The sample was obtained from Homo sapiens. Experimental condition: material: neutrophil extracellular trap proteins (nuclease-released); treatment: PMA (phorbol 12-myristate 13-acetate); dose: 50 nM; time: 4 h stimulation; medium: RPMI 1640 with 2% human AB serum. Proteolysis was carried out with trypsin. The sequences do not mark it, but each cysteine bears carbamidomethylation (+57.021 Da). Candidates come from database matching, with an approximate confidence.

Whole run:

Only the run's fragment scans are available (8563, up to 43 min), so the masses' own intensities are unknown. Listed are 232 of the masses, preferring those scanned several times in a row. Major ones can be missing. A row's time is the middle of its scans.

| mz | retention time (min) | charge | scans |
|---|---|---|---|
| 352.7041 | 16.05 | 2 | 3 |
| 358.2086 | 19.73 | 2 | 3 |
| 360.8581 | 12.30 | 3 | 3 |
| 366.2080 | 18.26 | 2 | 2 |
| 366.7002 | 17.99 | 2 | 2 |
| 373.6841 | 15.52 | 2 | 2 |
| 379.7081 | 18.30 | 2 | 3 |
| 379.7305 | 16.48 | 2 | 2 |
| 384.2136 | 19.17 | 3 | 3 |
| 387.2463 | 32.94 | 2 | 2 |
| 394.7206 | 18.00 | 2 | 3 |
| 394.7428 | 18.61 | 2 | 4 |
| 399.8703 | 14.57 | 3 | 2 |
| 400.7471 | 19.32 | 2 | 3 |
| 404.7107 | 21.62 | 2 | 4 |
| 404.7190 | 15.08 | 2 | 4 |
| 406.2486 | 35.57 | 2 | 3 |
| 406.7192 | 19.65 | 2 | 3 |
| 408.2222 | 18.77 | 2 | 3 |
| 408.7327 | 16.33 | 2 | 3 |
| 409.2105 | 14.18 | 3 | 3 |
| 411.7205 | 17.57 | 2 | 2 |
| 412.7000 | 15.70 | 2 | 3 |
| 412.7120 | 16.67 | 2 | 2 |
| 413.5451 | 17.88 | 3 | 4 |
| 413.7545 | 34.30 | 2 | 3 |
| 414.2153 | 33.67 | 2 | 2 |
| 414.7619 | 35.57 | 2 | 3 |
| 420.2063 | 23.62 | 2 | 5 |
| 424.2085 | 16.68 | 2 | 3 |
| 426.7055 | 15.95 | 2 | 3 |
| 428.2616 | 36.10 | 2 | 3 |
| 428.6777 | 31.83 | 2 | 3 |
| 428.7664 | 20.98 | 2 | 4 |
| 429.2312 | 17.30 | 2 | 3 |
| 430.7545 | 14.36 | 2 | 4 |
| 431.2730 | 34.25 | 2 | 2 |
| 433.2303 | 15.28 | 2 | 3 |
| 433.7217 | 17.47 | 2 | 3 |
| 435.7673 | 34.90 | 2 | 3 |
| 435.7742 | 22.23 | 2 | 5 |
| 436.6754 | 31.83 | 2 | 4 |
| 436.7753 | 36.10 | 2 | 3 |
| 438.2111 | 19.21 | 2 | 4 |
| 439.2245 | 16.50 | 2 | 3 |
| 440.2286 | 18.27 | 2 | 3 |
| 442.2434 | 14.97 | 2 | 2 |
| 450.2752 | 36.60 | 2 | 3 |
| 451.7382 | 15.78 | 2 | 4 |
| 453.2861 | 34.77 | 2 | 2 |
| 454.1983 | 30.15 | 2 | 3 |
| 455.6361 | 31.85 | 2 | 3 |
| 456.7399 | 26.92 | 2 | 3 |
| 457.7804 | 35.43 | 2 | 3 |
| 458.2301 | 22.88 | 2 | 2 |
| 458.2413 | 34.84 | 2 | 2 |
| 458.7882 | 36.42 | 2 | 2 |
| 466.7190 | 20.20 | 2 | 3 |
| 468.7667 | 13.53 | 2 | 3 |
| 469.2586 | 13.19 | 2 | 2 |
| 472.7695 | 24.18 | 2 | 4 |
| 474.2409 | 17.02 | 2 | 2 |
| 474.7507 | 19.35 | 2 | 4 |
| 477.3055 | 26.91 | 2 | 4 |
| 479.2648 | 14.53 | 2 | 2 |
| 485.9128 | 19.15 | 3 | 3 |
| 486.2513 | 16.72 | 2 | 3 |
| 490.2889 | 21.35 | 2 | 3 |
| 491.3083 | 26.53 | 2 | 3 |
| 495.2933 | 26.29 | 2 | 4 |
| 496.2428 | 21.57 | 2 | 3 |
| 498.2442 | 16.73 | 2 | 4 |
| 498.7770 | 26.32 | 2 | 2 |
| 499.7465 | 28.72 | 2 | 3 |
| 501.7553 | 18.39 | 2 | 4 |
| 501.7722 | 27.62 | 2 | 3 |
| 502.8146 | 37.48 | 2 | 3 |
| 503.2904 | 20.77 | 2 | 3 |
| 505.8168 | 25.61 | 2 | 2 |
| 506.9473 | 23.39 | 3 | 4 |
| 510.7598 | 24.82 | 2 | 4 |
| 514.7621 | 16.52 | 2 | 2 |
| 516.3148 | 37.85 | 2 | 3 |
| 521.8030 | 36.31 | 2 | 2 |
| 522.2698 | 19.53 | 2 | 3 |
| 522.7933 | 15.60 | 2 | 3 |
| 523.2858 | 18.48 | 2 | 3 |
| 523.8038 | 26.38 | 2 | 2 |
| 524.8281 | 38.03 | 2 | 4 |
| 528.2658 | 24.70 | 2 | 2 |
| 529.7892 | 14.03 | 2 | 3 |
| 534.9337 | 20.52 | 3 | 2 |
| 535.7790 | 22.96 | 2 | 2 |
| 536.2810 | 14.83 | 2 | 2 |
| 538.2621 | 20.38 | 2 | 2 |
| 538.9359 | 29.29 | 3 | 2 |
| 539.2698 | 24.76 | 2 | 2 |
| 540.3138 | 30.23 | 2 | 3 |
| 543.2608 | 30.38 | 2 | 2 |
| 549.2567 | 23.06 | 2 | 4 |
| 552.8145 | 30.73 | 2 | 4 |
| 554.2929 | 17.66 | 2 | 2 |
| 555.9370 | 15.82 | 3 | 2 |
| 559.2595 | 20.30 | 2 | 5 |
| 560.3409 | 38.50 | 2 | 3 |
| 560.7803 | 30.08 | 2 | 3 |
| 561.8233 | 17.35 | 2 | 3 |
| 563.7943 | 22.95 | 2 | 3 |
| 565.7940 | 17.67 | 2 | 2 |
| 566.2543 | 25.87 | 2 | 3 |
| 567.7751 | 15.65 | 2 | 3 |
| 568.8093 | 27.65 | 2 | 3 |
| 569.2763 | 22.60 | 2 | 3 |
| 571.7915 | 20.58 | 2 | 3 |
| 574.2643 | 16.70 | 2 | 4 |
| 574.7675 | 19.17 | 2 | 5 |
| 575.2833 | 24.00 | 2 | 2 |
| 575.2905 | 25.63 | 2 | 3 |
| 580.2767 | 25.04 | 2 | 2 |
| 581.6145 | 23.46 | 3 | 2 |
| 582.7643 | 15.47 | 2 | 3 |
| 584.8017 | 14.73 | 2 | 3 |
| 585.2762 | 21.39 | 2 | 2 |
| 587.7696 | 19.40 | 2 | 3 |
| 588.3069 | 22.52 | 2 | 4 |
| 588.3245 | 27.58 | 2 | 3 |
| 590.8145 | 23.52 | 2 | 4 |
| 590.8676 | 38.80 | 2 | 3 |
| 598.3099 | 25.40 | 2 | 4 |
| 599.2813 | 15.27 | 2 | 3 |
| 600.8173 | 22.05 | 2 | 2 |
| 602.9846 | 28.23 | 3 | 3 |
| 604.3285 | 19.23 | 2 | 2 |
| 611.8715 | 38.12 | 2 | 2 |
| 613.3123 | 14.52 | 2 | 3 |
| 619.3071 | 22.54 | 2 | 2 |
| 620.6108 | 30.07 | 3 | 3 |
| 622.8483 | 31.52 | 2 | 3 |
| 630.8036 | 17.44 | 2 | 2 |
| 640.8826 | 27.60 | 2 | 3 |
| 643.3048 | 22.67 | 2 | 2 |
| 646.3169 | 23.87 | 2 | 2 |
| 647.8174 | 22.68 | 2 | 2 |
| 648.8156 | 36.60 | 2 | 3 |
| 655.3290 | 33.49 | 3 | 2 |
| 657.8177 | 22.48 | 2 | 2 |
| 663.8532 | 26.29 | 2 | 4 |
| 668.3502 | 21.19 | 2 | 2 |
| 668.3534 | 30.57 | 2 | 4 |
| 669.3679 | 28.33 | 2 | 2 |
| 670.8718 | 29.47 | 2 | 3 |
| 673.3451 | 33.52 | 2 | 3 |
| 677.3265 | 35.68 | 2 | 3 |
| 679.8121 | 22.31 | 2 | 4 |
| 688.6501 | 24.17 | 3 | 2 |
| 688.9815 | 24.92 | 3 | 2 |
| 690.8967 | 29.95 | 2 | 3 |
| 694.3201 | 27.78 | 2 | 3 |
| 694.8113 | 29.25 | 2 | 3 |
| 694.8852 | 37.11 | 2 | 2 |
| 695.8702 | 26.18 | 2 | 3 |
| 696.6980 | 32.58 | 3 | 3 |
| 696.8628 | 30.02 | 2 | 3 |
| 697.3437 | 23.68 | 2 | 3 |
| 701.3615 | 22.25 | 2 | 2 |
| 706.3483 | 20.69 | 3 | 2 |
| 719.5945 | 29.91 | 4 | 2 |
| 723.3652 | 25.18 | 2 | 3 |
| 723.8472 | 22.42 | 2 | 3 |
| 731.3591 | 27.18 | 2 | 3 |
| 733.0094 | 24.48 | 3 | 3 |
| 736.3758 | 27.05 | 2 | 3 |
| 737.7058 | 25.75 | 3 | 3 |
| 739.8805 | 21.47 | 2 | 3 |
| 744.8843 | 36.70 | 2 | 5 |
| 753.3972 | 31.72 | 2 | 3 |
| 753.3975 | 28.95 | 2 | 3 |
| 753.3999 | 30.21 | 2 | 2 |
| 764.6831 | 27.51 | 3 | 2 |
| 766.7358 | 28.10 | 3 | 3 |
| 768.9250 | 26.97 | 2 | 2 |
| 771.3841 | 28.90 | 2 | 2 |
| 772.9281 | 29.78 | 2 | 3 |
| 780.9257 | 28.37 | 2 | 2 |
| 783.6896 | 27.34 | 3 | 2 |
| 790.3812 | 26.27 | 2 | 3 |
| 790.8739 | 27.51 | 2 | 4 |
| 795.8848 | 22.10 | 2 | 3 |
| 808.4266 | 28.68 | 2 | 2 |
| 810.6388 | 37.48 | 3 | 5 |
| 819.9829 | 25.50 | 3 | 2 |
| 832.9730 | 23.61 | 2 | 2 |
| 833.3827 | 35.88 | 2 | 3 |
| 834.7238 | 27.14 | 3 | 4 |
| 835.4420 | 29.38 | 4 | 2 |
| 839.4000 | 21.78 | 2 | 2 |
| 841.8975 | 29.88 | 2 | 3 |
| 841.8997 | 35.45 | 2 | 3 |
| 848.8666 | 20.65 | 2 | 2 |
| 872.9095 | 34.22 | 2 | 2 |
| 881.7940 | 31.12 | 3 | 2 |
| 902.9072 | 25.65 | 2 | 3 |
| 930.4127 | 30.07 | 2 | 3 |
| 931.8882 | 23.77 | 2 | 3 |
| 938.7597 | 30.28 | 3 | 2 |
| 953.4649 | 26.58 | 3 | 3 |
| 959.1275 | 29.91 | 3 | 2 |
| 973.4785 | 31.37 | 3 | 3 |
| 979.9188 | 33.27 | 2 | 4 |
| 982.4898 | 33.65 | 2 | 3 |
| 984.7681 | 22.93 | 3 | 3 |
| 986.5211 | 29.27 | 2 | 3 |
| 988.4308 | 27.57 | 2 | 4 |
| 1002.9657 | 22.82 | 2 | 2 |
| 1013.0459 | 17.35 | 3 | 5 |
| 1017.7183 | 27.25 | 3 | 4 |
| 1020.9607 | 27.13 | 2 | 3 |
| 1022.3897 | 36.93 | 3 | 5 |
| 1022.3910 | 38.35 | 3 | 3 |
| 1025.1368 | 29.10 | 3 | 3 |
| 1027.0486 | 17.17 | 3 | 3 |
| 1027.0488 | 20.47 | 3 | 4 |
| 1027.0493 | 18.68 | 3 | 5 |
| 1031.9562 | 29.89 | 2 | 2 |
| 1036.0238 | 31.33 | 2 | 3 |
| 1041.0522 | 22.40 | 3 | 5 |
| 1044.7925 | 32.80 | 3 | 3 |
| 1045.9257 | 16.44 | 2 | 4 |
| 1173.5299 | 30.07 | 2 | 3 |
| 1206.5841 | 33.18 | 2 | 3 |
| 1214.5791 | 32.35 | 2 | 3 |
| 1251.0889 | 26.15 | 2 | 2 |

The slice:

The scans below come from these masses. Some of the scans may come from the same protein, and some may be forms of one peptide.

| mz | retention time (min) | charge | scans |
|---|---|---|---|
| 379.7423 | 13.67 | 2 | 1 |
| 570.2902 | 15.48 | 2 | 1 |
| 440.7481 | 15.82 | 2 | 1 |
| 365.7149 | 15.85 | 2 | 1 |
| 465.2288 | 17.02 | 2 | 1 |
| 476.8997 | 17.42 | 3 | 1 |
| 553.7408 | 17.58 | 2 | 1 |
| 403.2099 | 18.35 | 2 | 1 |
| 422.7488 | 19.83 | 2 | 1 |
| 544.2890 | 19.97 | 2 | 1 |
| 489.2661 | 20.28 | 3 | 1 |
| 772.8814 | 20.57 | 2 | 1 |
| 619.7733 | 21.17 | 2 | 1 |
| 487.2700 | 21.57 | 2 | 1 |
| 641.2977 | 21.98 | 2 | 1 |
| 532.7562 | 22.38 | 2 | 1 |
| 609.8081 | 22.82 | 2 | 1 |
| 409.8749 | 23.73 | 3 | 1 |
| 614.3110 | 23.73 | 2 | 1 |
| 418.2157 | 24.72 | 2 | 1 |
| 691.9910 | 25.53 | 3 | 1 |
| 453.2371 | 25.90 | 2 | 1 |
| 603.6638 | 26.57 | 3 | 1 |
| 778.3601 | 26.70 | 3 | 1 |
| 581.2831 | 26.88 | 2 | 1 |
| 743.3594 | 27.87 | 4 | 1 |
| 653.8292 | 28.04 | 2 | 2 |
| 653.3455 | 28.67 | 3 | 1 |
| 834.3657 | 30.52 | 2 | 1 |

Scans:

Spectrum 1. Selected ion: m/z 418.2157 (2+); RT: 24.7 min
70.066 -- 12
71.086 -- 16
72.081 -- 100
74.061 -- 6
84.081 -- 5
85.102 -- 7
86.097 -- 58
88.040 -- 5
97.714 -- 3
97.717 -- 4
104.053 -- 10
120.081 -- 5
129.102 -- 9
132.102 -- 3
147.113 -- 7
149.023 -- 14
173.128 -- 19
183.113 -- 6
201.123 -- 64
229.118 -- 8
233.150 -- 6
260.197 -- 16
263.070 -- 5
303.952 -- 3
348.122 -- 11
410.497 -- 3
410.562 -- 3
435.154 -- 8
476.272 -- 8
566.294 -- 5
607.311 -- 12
Assignments: 201.123 (a2) | 86.097 (immonium L/I) | 260.197 (y2) | 607.311 (y5) | 348.122 (int. MTD) | 104.053 (immonium M) | 129.102 (y1-H2O) | 229.118 (b2) | 476.272 (y4) | 147.113 (y1) | 74.061 (immonium T) | 88.040 (a1) | 84.081 (immonium K-NH3)
Peptide matches:
1. DLMTDLK | possible, 60%

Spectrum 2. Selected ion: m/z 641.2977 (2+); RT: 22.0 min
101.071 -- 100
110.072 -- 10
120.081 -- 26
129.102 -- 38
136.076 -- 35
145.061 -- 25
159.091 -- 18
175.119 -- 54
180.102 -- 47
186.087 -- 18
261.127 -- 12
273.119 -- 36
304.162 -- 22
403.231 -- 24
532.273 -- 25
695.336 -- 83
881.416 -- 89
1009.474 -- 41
Assignments: 101.071 (immonium Q) | 881.416 (y6) | 695.336 (y5) | 175.119 (y1) | 1009.474 (y7) | 273.119 (b3) | 136.076 (immonium Y) | 532.273 (y4) | 145.061 (b2) | 403.231 (y3) | 304.162 (y2) | 186.087 (int. GQ) | 159.091 (immonium W)
Peptide matches:
1. SGQQWYEVER | confident, 99%

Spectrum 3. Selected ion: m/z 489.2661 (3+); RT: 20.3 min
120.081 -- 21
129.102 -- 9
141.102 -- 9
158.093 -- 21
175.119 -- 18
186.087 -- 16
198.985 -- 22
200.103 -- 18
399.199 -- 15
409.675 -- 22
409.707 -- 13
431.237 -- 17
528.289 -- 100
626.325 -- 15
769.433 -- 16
Assignments: 528.289 (y5) | 158.093 (a2) | 175.119 (y1) | 200.103 (int. AQ) | 431.237 (y4) | 769.433 (y7) | 186.087 (b2) | 626.325 (b6) | 399.199 (b4)
Peptide matches:
1. NANVQVAQLPAQGR | confident, 99%

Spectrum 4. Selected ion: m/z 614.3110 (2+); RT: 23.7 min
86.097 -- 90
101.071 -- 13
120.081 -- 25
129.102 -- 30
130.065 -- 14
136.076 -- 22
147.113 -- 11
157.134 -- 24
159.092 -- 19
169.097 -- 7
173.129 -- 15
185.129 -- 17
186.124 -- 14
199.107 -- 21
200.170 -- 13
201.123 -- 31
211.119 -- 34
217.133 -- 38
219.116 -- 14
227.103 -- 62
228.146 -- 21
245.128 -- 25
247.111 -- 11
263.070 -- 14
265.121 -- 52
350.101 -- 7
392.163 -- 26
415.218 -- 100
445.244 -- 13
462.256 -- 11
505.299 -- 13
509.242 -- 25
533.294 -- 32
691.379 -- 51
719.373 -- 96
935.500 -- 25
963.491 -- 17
Assignments: 719.373 (b6) | 265.121 (y2) | 691.379 (a6) | 211.119 (b2-NH3) | 533.294 (b5) | 201.123 (y2-CH4SO) | 392.163 (int. PFM[Oxidation]) | 935.500 (a8) | 120.081 (immonium F) | 509.242 (y4) | 228.146 (b2) | 159.092 (immonium W) | 963.491 (b8) | 505.299 (a5) | 445.244 (y4-CH4SO) | 247.111 (y2-H2O) | 462.256 (b4)
Peptide matches:
1. ARPHAWPFM[Oxidation]V | confident, 99%

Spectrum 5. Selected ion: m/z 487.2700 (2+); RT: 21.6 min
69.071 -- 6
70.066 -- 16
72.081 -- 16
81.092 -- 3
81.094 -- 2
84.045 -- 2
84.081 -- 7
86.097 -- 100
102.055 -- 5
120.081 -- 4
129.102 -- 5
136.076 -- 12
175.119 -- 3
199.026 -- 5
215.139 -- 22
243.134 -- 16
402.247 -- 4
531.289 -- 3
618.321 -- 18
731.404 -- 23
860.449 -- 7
Assignments: 86.097 (immonium L/I) | 731.404 (y6) | 215.139 (a2) | 618.321 (y5) | 243.134 (b2) | 860.449 (y7) | 102.055 (immonium E) | 402.247 (y3) | 175.119 (y1) | 531.289 (y4) | 84.045 (immonium E-H2O)
Peptide matches:
1. IEISELNR | probable, 95%

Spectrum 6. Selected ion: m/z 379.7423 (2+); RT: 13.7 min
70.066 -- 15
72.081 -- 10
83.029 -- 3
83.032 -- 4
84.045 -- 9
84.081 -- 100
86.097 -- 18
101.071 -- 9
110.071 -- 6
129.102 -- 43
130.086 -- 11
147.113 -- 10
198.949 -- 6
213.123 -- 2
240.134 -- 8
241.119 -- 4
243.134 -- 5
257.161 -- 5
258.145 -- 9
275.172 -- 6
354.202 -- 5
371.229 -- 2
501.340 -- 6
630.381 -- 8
Assignments: 84.081 (immonium K-NH3) | 129.102 (y1-H2O) | 86.097 (immonium L/I) | 130.086 (y1-NH3) | 147.113 (y1) | 72.081 (immonium V) | 84.045 (immonium E-H2O) | 258.145 (b2) | 630.381 (y6) | 240.134 (b2-H2O) | 501.340 (y5) | 354.202 (b3-NH3) | 241.119 (b2-NH3) | 371.229 (b3) | 213.123 (b4-NH3^2+)
Peptide matches:
1. KELAAVK | probable, 90%
2. GLSLQIK | unlikely, 10%

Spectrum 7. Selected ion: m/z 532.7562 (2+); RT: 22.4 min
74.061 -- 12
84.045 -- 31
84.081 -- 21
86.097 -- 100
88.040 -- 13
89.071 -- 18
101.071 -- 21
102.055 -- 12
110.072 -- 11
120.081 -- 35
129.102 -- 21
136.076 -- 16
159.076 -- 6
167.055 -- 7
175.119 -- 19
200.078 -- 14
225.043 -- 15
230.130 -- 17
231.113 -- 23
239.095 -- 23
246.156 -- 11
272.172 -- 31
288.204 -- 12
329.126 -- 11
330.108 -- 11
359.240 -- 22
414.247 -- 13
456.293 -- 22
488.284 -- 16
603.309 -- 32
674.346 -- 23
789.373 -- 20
Assignments: 86.097 (immonium L/I) | 603.309 (y5) | 84.045 (immonium E-H2O) | 359.240 (y3) | 84.081 (immonium K-NH3) | 789.373 (y7) | 175.119 (y1) | 88.040 (immonium D) | 102.055 (immonium E) | 288.204 (y2)
Peptide matches:
1. KM[Oxidation]ADEDALR | confident, 99%

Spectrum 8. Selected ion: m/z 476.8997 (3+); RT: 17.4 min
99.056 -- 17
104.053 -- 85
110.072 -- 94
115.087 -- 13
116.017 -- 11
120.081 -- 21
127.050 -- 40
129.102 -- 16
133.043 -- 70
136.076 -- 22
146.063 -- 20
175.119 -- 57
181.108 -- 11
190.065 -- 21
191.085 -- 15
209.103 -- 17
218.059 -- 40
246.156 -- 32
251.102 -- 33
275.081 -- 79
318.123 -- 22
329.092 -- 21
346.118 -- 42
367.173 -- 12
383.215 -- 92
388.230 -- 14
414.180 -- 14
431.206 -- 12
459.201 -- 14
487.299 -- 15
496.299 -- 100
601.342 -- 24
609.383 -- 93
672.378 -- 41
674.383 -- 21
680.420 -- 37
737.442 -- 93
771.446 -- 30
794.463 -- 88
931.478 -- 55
Assignments: 110.072 (immonium H) | 104.053 (immonium M) | 133.043 (immonium C(cam)) | 175.119 (y1) | 931.478 (y8) | 672.378 (y6) | 771.446 (y7) | 601.342 (y5) | 191.085 (a2) | 487.299 (y4) | 388.230 (y3) | 367.173 (int. SAAH)
Peptide matches:
1. MSAAHCVANVNVR | confident, 99%

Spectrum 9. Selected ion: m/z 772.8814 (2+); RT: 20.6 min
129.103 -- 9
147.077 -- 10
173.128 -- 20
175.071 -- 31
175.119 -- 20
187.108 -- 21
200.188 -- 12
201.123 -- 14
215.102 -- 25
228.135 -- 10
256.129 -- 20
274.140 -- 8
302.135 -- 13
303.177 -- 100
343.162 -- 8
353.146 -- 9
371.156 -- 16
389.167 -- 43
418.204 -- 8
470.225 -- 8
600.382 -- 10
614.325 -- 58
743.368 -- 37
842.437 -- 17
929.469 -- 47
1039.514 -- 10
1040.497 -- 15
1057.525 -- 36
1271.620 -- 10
Assignments: 303.177 (y2) | 614.325 (y5) | 929.469 (y8) | 389.167 (b4) | 743.368 (y6) | 1057.525 (y9) | 175.071 (b2) | 215.102 (int. VD) | 187.108 (int. SV) | 175.119 (y1) | 256.129 (b3-H2O) | 842.437 (y7) | 371.156 (b4-H2O) | 1040.497 (y9-NH3) | 302.135 (int. SVD) | 228.135 (int. VQ) | 147.077 (a2) | 1039.514 (y9-H2O) | 1271.620 (y11) | 274.140 (b3) | 418.204 (y3) | 343.162 (int. DVQ) | 470.225 (b5-H2O)
Peptide matches:
1. SSVDVQSVEPVDQR | confident, 99%

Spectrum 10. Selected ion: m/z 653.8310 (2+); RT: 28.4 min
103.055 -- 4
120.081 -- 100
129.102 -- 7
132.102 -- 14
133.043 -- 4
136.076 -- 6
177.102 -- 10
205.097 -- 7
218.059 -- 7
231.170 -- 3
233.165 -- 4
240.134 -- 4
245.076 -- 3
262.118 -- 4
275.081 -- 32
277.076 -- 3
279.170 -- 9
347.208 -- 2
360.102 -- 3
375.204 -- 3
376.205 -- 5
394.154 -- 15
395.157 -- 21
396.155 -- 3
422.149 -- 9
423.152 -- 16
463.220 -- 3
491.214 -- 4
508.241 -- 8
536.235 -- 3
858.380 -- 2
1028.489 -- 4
Assignments: 120.081 (immonium F) | 132.102 (y1) | 279.170 (y2) | 1028.489 (b9) | 858.380 (b7)
Peptide matches:
1. MM[Oxidation]IHITDVAFI | unlikely, 25%
2. M[Oxidation]MIHITDVAFI | unlikely, 20%
3. EKLQDEDLGFL | unlikely, 20%

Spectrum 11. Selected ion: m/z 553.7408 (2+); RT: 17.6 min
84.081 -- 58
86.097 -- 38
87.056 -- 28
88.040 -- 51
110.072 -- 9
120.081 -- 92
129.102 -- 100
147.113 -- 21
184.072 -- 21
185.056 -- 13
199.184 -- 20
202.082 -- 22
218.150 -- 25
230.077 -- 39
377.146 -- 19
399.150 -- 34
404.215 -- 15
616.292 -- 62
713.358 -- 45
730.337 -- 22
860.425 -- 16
Assignments: 129.102 (y1-H2O) | 120.081 (immonium F) | 616.292 (y6) | 84.081 (immonium K-NH3) | 88.040 (immonium D) | 230.077 (b2) | 399.150 (int. PDAD) | 87.056 (a1) | 218.150 (y2) | 730.337 (y7) | 202.082 (a2) | 147.113 (y1) | 377.146 (b3) | 404.215 (y4)
Peptide matches:
1. NDFNPDADAK | confident, 99%

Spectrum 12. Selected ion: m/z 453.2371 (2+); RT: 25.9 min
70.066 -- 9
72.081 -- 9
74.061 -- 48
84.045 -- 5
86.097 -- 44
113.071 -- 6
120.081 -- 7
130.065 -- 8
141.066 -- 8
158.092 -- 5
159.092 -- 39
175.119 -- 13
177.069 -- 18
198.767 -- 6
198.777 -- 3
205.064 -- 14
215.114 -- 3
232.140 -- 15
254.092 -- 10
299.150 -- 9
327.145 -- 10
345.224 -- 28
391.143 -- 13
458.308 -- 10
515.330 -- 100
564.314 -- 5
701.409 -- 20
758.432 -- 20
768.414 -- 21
Assignments: 515.330 (y5) | 86.097 (immonium L/I) | 159.092 (immonium W) | 345.224 (y3) | 758.432 (y7) | 701.409 (y6) | 177.069 (a2) | 232.140 (y2) | 205.064 (b2) | 391.143 (b3) | 175.119 (y1) | 327.145 (b3-CH4SO) | 458.308 (y4) | 141.066 (b2-CH4SO) | 158.092 (y1-NH3) | 215.114 (y2-NH3)
Peptide matches:
1. M[Oxidation]GWGLLGR | confident, 99%

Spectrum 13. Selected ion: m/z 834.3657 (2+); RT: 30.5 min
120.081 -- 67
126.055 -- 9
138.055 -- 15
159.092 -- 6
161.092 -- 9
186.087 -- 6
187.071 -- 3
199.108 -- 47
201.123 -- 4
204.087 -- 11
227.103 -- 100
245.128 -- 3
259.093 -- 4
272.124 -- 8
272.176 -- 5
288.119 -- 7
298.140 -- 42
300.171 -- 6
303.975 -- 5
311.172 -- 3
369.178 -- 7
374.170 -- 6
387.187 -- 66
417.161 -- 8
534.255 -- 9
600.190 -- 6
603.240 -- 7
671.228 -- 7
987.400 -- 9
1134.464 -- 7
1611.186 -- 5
Assignments: 120.081 (immonium F) | 387.187 (y4) | 298.140 (int. PEA) | 534.255 (y5) | 987.400 (b11) | 161.092 (y2) | 272.124 (y3-H2O) | 369.178 (y4-H2O) | 1134.464 (b12) | 374.170 (int. FPE) | 201.123 (b2)
Peptide matches:
1. LSGGDDDAAGQFFPEAA | probable, 90%

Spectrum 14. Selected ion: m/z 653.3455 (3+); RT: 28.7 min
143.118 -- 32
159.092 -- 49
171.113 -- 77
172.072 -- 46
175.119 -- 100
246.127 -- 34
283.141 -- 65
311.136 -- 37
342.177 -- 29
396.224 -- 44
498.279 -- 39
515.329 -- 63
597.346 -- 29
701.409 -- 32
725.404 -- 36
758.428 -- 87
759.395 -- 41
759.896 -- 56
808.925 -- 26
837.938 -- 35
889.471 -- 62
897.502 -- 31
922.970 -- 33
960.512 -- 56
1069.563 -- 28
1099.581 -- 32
Against scan 12, the neutral mass is about 1052.56 Da heavier. The peaks in common include that scan's y1, y5, y6 and y7.
Assignments: 175.119 (y1) | 758.428 (y7) | 171.113 (int. LG) | 515.329 (y5) | 889.471 (y8) | 960.512 (y9) | 759.896 (y14^2+ iso1) | 159.092 (immonium W) | 172.072 (int. GN) | 759.395 (y14^2+) | 498.279 (b5) | 725.404 (b7) | 701.409 (y6) | 143.118 (int. LG-CO) | 597.346 (b6) | 342.177 (int. LGNG) | 1069.563 (b10)
Peptide matches:
1. RLGNGVQCLAMGWGLLGR | confident, 99%

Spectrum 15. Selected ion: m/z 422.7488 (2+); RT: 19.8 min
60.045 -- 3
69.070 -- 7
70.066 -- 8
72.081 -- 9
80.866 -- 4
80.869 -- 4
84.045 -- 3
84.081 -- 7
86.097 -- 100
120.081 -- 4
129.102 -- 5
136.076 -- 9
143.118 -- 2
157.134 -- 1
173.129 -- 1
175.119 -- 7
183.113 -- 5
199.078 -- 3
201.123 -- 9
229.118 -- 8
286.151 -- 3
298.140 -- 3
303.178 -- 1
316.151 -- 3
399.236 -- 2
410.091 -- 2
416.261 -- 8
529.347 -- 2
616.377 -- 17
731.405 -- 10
Assignments: 86.097 (immonium L/I) | 616.377 (y5) | 731.405 (y6) | 201.123 (a2) | 416.261 (y3) | 229.118 (b2) | 175.119 (y1) | 316.151 (b3) | 84.045 (immonium Q-NH3) | 286.151 (y2-NH3) | 298.140 (b3-H2O) | 60.045 (immonium S) | 399.236 (y3-NH3) | 529.347 (y4) | 303.178 (y2)
Peptide matches:
1. IDSIIQR | confident, 99%

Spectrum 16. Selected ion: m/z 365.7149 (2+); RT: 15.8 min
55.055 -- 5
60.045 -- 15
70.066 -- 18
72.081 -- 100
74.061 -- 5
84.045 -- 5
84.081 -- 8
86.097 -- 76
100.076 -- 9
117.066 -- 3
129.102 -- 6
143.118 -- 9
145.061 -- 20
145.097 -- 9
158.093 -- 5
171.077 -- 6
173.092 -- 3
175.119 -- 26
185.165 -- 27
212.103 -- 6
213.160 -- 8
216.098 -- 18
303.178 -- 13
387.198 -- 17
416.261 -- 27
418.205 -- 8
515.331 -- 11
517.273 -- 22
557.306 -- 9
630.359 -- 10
Assignments: 72.081 (immonium V) | 86.097 (immonium L/I) | 185.165 (int. VL-CO) | 416.261 (y4) | 175.119 (y1) | 145.061 (b2) | 216.098 (b3) | 60.045 (a1) | 303.178 (y3) | 515.331 (y5) | 213.160 (int. VL) | 158.093 (y1-NH3) | 117.066 (a2)
Peptide matches:
1. SGAVLAGR | confident, 99%

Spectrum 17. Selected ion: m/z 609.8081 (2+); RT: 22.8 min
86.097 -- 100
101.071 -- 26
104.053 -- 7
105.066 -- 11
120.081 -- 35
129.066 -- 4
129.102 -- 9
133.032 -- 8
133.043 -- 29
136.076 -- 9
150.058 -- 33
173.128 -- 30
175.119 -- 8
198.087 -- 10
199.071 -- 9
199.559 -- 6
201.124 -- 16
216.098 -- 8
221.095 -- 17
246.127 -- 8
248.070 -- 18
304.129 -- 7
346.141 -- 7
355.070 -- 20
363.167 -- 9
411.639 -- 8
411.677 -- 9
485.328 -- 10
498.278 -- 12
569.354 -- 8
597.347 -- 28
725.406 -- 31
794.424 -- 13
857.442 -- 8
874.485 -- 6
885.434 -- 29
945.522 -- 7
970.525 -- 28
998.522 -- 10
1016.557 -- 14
Against scan 14, this peptide measures about 739.41 Da lighter. The peaks in common include that scan's b5, b6 and b7. Shifted by that mass: that scan's y8 to 150.058 (y1 here), y9 to 221.095 (y2 here).
Assignments: 86.097 (immonium L/I) | 150.058 (y1) | 725.406 (b7) | 133.043 (immonium C(cam)) | 885.434 (b8) | 970.525 (a9) | 597.347 (b6) | 101.071 (immonium Q) | 221.095 (y2) | 498.278 (b5) | 998.522 (b9) | 857.442 (a8) | 569.354 (a6) | 104.053 (immonium M)
Peptide matches:
1. RLGNGVQCLAM | confident, 99%

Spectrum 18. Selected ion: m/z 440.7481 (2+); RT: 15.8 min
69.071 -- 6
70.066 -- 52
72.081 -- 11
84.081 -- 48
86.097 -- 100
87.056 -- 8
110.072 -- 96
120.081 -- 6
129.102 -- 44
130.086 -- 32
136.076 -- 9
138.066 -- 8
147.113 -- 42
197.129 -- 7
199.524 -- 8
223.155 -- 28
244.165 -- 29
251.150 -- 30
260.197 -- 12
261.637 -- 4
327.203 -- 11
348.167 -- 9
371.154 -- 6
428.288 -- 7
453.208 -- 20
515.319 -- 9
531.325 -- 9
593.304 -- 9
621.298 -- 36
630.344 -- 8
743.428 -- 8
Assignments: 86.097 (immonium L/I) | 110.072 (immonium H) | 70.066 (immonium P) | 84.081 (immonium K-NH3) | 129.102 (y1-H2O) | 147.113 (y1) | 621.298 (b6) | 130.086 (y1-NH3) | 251.150 (b2) | 223.155 (a2) | 453.208 (b4) | 260.197 (y2) | 348.167 (b3-H2O) | 515.319 (y5) | 593.304 (a6) | 630.344 (y6) | 743.428 (y7) | 428.288 (y4) | 371.154 (int. DSPA)
Peptide matches:
1. HLDSPAIK | confident, 99%

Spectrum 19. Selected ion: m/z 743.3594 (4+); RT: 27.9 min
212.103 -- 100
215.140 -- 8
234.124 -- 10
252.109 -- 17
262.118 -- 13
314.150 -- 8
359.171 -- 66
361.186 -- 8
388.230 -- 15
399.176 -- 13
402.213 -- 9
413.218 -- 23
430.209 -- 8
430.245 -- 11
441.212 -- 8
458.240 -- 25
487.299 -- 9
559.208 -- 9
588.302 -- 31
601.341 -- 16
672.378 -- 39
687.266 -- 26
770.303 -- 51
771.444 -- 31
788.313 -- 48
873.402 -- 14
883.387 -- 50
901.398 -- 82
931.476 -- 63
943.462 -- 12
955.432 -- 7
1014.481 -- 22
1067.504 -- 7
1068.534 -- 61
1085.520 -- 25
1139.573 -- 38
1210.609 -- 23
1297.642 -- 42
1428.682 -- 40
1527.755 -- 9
Relative to scan 8, this peptide measures about 1541.73 Da heavier. The peaks in common include scan 8's y3, y4, y5, y6, y7 and y8.
Assignments: 212.103 (int. PN) | 901.398 (b9) | 359.171 (int. PNF) | 931.476 (y8) | 1068.534 (y9) | 770.303 (b8-H2O) | 883.387 (b9-H2O) | 788.313 (b8) | 1297.642 (y12) | 1428.682 (y13) | 672.378 (y6) | 1139.573 (y10) | 771.444 (y7) | 687.266 (b7) | 1085.520 (b11) | 458.240 (int. PNFV) | 1210.609 (y11) | 1014.481 (b10) | 252.109 (b3) | 601.341 (y5) | 388.230 (y3) | 873.402 (a9) | 399.176 (b4) | 262.118 (int. NF) | 943.462 (y17^2+) | 234.124 (int. NF-CO) | 1527.755 (y14) | 487.299 (y4) | 559.208 (b5) | 215.140 (int. TL) | 430.209 (int. APNF) | 361.186 (int. NFV) | 1067.504 (b11-H2O)
Peptide matches:
1. GGHFCGATLIAPNFVMSAAHCVANVNVR | probable, 90%

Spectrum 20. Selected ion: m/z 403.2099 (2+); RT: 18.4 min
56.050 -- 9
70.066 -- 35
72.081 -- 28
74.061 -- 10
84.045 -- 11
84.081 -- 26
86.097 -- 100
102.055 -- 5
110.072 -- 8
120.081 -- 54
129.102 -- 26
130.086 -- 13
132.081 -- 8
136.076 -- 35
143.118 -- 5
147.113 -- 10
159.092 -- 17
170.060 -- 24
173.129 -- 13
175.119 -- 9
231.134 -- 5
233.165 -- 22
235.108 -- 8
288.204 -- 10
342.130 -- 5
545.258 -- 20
Assignments: -
Peptide matches: unknown

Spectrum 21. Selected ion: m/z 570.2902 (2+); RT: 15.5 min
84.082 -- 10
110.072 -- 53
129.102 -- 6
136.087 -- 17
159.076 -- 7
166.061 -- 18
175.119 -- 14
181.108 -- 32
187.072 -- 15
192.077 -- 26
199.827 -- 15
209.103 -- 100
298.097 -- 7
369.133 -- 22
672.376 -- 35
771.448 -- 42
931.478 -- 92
Relative to scan 8, this peptide measures about 289.11 Da lighter. Shared peaks include that scan's y1, y6, y7 and y8.
Assignments: 209.103 (b2) | 931.478 (y8) | 110.072 (immonium H) | 771.448 (y7) | 672.376 (y6) | 181.108 (a2) | 369.133 (b3) | 175.119 (y1) | 298.097 (int. HC)
Peptide matches:
1. AHCVANVNVR | probable, 90%

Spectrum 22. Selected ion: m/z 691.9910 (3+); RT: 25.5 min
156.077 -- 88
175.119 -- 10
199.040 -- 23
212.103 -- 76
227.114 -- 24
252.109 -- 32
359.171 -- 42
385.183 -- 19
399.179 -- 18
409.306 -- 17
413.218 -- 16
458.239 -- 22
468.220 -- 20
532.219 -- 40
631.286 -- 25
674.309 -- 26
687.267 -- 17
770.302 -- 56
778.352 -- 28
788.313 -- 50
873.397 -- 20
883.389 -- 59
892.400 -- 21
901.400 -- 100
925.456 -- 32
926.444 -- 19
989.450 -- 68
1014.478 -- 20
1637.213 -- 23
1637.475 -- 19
Relative to scan 19, this peptide measures about 896.46 Da lighter. Shared peaks include scan 19's b3, b4, b7, b8, b9 and b10. Shifted by that mass: that scan's y13 to 532.219 (y5 here), y14 to 631.286 (y6 here).
Assignments: 901.400 (b9) | 156.077 (y1) | 212.103 (int. PN) | 989.450 (y9) | 883.389 (b9-H2O) | 770.302 (b8-H2O) | 788.313 (b8) | 359.171 (int. PNF) | 532.219 (y5) | 252.109 (b3) | 925.456 (y9-CH4SO) | 778.352 (y7) | 631.286 (y6) | 227.114 (y2) | 458.239 (int. PNFV) | 892.400 (y8) | 873.397 (a9) | 468.220 (y5-CH4SO) | 1014.478 (b10) | 385.183 (y4) | 399.179 (b4) | 687.267 (b7)
Peptide matches:
1. GGHFCGATLIAPNFVM[Oxidation]SAAH | confident, 99%

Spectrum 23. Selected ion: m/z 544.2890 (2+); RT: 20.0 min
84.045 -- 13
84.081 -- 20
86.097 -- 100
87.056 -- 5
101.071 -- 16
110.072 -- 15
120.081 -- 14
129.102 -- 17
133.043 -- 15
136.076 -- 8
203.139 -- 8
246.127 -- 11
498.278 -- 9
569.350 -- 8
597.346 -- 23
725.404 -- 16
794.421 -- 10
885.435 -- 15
Compared with scan 17, the neutral mass is about 131.04 Da lighter. Shared peaks include scan 17's b5, b6, b7 and b8.
Assignments: 86.097 (immonium L/I) | 597.346 (b6) | 101.071 (immonium Q) | 725.404 (b7) | 885.435 (b8) | 133.043 (immonium C(cam)) | 84.045 (immonium Q-NH3) | 498.278 (b5) | 203.139 (y2) | 569.350 (a6) | 87.056 (immonium N)
Peptide matches:
1. RLGNGVQCLA | probable, 85%

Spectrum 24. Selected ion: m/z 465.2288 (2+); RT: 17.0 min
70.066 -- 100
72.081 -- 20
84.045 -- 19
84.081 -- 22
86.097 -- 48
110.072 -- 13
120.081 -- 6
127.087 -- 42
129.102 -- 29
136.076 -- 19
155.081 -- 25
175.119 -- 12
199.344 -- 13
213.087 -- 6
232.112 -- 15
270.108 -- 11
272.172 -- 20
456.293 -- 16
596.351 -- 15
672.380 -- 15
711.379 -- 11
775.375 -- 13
Assignments: 70.066 (immonium P) | 86.097 (immonium L/I) | 127.087 (a2) | 155.081 (b2) | 272.172 (y2) | 456.293 (y4) | 596.351 (y6-CH4SO) | 775.375 (y7) | 175.119 (y1) | 270.108 (b3) | 711.379 (y7-CH4SO) | 213.087 (int. PD)
Peptide matches:
1. GPDGM[Oxidation]ALPR | confident, 99%

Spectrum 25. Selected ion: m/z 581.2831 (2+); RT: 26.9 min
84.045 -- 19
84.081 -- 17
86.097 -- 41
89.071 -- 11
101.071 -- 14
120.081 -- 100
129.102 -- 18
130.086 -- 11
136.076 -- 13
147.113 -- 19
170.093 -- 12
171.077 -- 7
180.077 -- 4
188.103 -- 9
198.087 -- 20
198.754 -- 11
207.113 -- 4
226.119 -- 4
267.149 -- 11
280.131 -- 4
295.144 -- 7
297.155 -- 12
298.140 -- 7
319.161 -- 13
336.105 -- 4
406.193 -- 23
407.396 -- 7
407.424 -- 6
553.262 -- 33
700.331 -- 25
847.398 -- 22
Assignments: 120.081 (immonium F) | 553.262 (y5) | 700.331 (y6) | 406.193 (y4) | 847.398 (y7) | 198.087 (b2-H2O) | 84.045 (immonium Q-NH3) | 147.113 (y1) | 129.102 (y1-H2O) | 84.081 (immonium K-NH3) | 101.071 (a1) | 319.161 (y3) | 297.155 (b3-H2O) | 267.149 (int. FF-CO) | 130.086 (y1-NH3) | 188.103 (a2) | 298.140 (b3-NH3) | 295.144 (int. FF)
Peptide matches:
1. QSVFFFSGDK | confident, 99%

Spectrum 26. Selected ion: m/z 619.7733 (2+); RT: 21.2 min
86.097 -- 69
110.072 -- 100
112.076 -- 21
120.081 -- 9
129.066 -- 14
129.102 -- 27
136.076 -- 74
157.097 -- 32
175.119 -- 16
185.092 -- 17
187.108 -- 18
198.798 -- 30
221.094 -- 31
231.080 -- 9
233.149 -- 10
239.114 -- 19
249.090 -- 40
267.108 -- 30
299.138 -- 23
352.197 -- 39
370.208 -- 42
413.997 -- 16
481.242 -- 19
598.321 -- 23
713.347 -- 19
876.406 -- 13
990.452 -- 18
Assignments: 110.072 (immonium H) | 136.076 (immonium Y) | 86.097 (immonium L/I) | 370.208 (y3) | 249.090 (b2) | 352.197 (y3-H2O) | 221.094 (a2) | 267.108 (int. EH) | 598.321 (y5) | 239.114 (int. HT) | 713.347 (y6) | 481.242 (y4-H2O) | 990.452 (y8) | 185.092 (b2-CH4SO) | 876.406 (y7) | 233.149 (y2) | 231.080 (b2-H2O)
Peptide matches:
1. M[Oxidation]TNYDVEHTI | confident, 99%

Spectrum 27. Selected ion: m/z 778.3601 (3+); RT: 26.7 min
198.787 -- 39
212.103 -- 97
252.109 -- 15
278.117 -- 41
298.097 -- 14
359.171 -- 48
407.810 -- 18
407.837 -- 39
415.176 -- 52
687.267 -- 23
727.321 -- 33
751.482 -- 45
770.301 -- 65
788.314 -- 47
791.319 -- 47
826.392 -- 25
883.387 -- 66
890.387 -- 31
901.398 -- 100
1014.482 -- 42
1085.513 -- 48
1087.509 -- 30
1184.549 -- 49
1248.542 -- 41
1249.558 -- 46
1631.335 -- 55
Compared with scan 22, this peptide measures about 259.11 Da heavier. Recurring here: that scan's b3, b7, b8, b9 and b10. Moved by the same mass: scan 22's y1 to 415.176 (y3 here), y5 to 791.319 (y7 here), y6 to 890.387 (y8 here), y9 to 1248.542 (y11 here).
Assignments: 901.398 (b9) | 212.103 (int. PN) | 883.387 (b9-H2O) | 770.301 (b8-H2O) | 415.176 (y3) | 1184.549 (y11-CH4SO) | 359.171 (int. PNF) | 1085.513 (b11) | 788.314 (b8) | 791.319 (y7) | 1014.482 (b10) | 278.117 (y2) | 1248.542 (y11) | 727.321 (y7-CH4SO) | 890.387 (y8) | 826.392 (y8-CH4SO) | 687.267 (b7) | 252.109 (b3) | 298.097 (int. HC)
Peptide matches:
1. GGHFCGATLIAPNFVM[Oxidation]SAAHCV | probable, 90%

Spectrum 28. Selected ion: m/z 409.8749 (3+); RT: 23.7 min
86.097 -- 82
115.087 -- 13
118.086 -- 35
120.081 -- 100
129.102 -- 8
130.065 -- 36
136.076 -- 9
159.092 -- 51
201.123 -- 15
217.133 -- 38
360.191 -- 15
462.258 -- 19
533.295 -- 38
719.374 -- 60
Same neutral mass as scan 4, in a different charge state and at about the same time. The peaks in common include scan 4's b4, b5 and b6.
Assignments: 120.081 (immonium F) | 719.374 (b6) | 159.092 (immonium W) | 533.295 (b5) | 118.086 (y1) | 462.258 (b4) | 360.191 (b6^2+) | 201.123 (y2-CH4SO)
Peptide matches:
1. ARPHAWPFM[Oxidation]V | likely, 80%
2. ARPHAWP[Oxidation]FMV | unlikely, 5%

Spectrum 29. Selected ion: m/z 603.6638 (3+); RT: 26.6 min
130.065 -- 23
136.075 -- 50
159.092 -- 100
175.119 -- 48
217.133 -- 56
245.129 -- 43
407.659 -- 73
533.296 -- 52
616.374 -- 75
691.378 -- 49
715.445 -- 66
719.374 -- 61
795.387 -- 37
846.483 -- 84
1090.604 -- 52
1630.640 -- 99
Compared with scan 4, the neutral mass is about 581.36 Da heavier. The peaks in common include that scan's b5 and b6. Shifted by that mass: scan 4's y2 to 846.483 (y7 here), y4 to 1090.604 (y9 here).
Assignments: 159.092 (immonium W) | 846.483 (y7) | 616.374 (y5) | 715.445 (y6) | 719.374 (b6) | 217.133 (int. PF-CO) | 1090.604 (y9) | 533.296 (b5) | 691.378 (a6) | 175.119 (y1) | 245.129 (int. PF)
Peptide matches:
1. ARPHAWPFMVSLQLR | probable, 90%

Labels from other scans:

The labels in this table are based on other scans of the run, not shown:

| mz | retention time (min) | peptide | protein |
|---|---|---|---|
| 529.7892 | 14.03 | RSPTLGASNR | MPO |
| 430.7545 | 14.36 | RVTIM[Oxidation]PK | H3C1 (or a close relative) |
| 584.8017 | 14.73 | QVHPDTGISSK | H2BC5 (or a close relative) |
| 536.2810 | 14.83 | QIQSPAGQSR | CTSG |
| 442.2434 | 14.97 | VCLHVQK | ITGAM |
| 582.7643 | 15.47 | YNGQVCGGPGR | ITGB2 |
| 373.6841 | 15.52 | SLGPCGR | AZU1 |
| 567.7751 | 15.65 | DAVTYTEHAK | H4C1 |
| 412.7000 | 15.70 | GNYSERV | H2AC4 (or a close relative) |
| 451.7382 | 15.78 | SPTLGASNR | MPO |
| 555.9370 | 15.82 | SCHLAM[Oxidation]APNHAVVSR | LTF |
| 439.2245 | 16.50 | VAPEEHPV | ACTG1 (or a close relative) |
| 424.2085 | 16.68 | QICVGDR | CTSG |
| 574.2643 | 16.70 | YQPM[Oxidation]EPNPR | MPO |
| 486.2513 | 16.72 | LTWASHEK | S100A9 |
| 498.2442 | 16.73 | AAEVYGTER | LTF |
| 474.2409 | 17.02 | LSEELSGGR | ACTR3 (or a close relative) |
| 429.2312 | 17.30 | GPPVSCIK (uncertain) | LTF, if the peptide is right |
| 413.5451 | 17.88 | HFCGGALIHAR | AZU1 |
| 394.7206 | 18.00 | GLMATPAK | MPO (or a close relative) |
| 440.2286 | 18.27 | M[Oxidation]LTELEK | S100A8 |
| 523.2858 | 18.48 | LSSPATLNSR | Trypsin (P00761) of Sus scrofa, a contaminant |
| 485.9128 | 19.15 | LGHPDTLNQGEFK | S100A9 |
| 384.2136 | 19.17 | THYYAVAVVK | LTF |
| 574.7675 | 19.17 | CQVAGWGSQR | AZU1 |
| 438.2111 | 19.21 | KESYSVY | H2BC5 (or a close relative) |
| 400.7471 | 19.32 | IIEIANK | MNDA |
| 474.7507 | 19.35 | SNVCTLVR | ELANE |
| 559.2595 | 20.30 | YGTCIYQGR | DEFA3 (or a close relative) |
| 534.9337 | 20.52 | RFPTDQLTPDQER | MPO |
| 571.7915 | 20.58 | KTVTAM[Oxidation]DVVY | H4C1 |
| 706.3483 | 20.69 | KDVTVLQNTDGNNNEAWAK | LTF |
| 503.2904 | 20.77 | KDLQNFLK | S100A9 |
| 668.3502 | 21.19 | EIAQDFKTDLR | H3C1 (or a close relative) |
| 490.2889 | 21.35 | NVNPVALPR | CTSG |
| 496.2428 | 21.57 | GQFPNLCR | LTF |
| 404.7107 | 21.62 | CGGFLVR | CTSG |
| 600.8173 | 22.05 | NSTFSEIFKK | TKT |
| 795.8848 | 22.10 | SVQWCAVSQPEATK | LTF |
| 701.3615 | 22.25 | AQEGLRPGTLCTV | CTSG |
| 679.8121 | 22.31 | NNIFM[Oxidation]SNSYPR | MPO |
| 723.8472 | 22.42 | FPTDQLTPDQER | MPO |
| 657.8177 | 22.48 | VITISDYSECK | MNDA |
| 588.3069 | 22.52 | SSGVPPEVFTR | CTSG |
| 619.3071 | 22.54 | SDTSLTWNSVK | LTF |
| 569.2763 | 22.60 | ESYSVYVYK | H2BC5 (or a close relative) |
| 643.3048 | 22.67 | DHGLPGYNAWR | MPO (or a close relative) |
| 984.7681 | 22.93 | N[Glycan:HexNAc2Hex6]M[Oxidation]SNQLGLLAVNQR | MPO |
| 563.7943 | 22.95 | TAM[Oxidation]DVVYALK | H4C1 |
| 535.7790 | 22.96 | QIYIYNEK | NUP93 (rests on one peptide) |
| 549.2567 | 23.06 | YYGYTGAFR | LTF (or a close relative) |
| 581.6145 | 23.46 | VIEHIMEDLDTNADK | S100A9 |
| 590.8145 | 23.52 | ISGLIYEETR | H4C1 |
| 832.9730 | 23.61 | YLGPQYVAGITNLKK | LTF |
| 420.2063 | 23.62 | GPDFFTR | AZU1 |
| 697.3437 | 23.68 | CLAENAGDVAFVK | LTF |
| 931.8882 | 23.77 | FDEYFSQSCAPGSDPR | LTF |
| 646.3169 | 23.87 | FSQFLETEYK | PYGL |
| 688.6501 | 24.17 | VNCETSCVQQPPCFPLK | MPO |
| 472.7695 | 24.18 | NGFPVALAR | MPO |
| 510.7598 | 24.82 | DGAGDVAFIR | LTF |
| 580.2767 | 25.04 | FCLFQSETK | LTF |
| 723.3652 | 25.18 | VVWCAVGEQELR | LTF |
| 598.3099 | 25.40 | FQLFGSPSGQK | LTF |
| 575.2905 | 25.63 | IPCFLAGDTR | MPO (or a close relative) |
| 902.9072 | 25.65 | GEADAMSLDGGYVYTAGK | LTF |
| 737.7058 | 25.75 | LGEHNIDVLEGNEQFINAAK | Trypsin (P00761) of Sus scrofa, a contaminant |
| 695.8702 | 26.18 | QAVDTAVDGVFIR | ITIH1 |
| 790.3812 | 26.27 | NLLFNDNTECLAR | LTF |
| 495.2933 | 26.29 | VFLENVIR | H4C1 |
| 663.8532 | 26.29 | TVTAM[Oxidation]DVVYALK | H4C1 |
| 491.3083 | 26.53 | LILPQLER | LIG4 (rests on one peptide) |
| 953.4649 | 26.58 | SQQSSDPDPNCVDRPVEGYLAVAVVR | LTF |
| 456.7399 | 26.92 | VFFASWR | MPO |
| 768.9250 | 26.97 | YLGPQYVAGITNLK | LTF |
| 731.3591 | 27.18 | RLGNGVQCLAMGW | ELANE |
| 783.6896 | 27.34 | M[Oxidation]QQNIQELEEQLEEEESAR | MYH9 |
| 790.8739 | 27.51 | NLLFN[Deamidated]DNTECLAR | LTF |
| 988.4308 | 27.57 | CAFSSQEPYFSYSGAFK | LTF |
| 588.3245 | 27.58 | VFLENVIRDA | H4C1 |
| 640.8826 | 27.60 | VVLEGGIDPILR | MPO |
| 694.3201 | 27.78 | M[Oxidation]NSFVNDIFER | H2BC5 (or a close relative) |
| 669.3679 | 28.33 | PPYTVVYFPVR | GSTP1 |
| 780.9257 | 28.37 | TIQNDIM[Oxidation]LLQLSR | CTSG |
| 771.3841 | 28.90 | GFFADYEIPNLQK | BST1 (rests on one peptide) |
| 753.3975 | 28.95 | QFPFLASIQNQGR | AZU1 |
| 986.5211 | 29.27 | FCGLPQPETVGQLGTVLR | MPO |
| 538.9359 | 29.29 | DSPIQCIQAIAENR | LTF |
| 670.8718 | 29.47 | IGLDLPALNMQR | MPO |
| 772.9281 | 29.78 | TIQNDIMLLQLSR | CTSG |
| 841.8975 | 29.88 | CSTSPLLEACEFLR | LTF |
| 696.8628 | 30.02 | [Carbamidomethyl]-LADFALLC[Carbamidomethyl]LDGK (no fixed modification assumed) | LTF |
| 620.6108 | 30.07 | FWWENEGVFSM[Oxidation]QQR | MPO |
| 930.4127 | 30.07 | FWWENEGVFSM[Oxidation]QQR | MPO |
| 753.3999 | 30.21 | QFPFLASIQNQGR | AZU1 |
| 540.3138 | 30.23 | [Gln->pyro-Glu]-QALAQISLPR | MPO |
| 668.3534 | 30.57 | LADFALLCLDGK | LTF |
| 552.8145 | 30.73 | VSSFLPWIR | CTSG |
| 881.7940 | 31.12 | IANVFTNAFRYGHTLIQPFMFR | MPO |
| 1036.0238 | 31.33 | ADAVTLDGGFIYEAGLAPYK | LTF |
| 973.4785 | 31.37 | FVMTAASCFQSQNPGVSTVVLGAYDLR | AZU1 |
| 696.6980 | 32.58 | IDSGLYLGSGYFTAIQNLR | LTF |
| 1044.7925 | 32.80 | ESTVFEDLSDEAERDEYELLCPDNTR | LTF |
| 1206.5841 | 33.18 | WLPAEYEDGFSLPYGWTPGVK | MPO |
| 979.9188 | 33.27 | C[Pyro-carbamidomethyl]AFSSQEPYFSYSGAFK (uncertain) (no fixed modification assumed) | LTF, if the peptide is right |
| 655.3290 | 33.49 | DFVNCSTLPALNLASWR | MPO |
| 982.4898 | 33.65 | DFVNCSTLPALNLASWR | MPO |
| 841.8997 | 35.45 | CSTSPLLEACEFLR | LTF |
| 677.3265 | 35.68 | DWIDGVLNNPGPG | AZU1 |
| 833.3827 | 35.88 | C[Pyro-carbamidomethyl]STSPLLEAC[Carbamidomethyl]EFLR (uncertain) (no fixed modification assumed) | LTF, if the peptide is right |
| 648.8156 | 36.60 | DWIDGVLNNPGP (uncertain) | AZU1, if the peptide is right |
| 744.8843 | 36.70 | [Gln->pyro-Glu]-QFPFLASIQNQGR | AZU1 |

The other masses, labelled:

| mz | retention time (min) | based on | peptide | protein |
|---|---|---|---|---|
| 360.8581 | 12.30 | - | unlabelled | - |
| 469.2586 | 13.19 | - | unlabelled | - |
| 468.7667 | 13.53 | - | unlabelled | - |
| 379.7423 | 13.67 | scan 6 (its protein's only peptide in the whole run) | KELAAVK | C16orf96 (rests on one peptide) |
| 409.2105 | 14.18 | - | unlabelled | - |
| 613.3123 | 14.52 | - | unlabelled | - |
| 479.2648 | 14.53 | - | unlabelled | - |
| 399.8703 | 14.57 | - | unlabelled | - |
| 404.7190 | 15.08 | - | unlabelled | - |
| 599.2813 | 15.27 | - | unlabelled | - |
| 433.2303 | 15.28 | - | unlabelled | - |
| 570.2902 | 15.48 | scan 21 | AHCVANVNVR | ELANE |
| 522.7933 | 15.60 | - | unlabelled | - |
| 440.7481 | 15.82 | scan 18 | HLDSPAIK | A1BG |
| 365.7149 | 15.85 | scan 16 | SGAVLAGR | A1BG |
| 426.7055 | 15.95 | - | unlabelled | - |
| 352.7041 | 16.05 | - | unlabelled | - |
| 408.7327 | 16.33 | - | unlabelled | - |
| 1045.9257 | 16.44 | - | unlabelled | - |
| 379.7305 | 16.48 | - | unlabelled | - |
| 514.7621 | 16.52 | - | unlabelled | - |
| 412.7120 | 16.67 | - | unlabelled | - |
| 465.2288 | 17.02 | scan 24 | GPDGM[Oxidation]ALPR | MVP |
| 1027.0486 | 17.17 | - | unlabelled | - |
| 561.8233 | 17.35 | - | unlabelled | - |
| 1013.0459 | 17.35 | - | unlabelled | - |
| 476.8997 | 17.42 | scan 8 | MSAAHCVANVNVR | ELANE |
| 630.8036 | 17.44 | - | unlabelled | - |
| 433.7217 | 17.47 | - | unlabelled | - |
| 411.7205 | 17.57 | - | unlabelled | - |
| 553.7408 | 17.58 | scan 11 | NDFNPDADAK | ANXA6 |
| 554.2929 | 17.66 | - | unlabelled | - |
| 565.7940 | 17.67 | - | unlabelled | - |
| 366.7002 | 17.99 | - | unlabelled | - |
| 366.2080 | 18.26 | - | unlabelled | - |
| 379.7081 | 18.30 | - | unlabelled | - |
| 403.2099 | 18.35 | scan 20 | unlabelled | - |
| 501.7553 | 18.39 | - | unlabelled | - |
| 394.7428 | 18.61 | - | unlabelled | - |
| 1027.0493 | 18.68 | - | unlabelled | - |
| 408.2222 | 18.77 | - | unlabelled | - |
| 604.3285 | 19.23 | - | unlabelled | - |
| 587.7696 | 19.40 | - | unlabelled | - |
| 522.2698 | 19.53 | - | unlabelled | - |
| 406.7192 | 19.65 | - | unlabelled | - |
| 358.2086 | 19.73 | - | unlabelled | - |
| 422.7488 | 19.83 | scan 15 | IDSIIQR | ELANE (or a close relative) |
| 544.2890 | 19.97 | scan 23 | RLGNGVQCLA | ELANE |
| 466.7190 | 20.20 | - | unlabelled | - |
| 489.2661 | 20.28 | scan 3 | NANVQVAQLPAQGR | ELANE |
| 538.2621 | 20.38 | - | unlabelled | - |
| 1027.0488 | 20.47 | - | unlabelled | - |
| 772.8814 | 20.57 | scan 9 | SSVDVQSVEPVDQR | MVP |
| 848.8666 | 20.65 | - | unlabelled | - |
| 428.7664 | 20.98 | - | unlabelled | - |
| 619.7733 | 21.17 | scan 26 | M[Oxidation]TNYDVEHTI | ANXA6 |
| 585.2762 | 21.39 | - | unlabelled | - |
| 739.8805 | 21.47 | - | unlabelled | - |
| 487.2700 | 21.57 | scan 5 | IEISELNR | KRT1 (or a close relative), a contaminant |
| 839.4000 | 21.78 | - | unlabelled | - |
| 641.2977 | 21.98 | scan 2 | SGQQWYEVER | CPNE3 |
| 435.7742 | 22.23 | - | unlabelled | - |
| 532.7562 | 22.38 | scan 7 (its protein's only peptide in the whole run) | KM[Oxidation]ADEDALR | RNF20 (rests on one peptide) |
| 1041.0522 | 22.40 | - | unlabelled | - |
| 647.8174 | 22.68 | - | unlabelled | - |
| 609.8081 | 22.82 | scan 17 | RLGNGVQCLAM | ELANE |
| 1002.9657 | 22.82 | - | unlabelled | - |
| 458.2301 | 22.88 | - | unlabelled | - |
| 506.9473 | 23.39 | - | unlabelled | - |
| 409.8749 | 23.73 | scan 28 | ARPHAWPFM[Oxidation]V (site uncertain) | ELANE |
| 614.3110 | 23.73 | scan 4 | ARPHAWPFM[Oxidation]V | ELANE |
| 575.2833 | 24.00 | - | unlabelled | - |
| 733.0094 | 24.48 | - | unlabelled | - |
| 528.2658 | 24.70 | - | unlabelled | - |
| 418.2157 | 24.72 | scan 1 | DLMTDLK (uncertain) | ANXA6, if the peptide is right |
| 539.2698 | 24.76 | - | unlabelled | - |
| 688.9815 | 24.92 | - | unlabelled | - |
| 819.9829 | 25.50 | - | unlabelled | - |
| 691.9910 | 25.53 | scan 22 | GGHFCGATLIAPNFVM[Oxidation]SAAH | ELANE |
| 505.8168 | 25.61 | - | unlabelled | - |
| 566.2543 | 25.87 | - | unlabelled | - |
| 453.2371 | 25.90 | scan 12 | M[Oxidation]GWGLLGR | ELANE |
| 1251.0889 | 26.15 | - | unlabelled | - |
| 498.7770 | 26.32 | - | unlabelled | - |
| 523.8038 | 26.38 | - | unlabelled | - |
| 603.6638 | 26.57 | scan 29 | ARPHAWPFMVSLQLR | ELANE |
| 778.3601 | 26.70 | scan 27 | GGHFCGATLIAPNFVM[Oxidation]SAAHCV | ELANE |
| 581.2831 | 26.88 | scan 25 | QSVFFFSGDK | VTN |
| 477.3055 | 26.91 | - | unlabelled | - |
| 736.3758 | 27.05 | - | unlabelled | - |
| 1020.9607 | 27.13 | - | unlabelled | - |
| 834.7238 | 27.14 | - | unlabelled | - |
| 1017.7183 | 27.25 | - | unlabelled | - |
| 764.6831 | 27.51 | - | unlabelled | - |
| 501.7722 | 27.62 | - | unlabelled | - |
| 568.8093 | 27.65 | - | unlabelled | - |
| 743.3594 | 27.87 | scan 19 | GGHFCGATLIAPNFVMSAAHCVANVNVR | ELANE |
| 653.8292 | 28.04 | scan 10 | MM[Oxidation]IHITDVAFI (only a guess) | DNAH5, if the peptide is right |
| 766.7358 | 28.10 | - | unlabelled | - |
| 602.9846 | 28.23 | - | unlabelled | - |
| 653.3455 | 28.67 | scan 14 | RLGNGVQCLAMGWGLLGR | ELANE |
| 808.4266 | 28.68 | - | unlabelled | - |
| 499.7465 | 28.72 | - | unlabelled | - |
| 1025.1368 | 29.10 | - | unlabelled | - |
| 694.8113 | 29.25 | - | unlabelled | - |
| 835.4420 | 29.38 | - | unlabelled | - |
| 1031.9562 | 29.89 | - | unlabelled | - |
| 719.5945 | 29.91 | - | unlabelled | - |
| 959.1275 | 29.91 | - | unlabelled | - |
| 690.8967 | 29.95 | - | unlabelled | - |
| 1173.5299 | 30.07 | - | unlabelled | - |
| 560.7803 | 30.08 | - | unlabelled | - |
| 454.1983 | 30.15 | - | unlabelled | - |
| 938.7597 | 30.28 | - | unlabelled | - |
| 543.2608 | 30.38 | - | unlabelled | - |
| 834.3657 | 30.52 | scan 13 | LSGGDDDAAGQFFPEAA | ANXA6 |
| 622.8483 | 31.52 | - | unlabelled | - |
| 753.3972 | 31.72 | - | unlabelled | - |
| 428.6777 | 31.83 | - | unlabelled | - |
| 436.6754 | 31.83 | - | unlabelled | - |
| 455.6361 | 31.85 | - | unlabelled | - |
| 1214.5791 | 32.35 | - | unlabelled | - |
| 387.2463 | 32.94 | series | likely an ethoxylated polymer, one of a series with steps of C2H4O | - |
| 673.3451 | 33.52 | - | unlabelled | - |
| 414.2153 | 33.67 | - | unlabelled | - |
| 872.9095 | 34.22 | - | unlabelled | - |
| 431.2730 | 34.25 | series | likely an ethoxylated polymer, one of a series with steps of C2H4O | - |
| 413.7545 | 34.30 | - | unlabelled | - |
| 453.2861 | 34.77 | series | likely an ethoxylated polymer, one of a series with steps of C2H4O | - |
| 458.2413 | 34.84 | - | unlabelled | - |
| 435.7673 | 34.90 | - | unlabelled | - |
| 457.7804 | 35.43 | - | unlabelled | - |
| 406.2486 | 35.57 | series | likely an ethoxylated polymer, one of a series with steps of C2H4O | - |
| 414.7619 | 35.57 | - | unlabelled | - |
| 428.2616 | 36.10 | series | likely an ethoxylated polymer, one of a series with steps of C2H4O | - |
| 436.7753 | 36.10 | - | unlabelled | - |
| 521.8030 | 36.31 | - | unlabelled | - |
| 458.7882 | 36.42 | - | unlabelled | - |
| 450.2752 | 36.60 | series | likely an ethoxylated polymer, one of a series with steps of C2H4O | - |
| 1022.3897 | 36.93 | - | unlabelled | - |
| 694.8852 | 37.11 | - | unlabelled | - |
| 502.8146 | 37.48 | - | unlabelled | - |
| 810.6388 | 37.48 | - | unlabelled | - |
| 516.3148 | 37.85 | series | likely an ethoxylated polymer, one of a series with steps of C2H4O | - |
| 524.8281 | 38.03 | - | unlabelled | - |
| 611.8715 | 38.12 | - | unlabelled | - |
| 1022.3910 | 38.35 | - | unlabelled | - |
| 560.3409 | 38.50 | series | likely an ethoxylated polymer, one of a series with steps of C2H4O | - |
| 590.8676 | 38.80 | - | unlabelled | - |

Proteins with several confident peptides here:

- Scans 3, 4, 8, 12, 14, 15, 17, 19, 21, 22, 23, 27, 28 and 29: 13 peptides of Neutrophil elastase (ELANE, P08246). These scans cover residues 36-78, 130-161 and 242-248 of its 267 residues. 1 of the peptides could also come from a close relative.
- Scans 9 and 24: 2 peptides of Major vault protein (MVP, Q14764). These scans cover residues 613-621 and 636-649 of its 893 residues.
- Scans 11, 13 and 26: 3 peptides of Annexin A6 (ANXA6, P08133). These scans cover residues 320-336, 361-370 and 569-578 of its 673 residues. Scan 1 may belong here too.
- Scans 16 and 18: 2 peptides of Alpha-1B-glycoprotein (A1BG, P04217). These scans cover residues 71-78 and 410-417 of its 495 residues.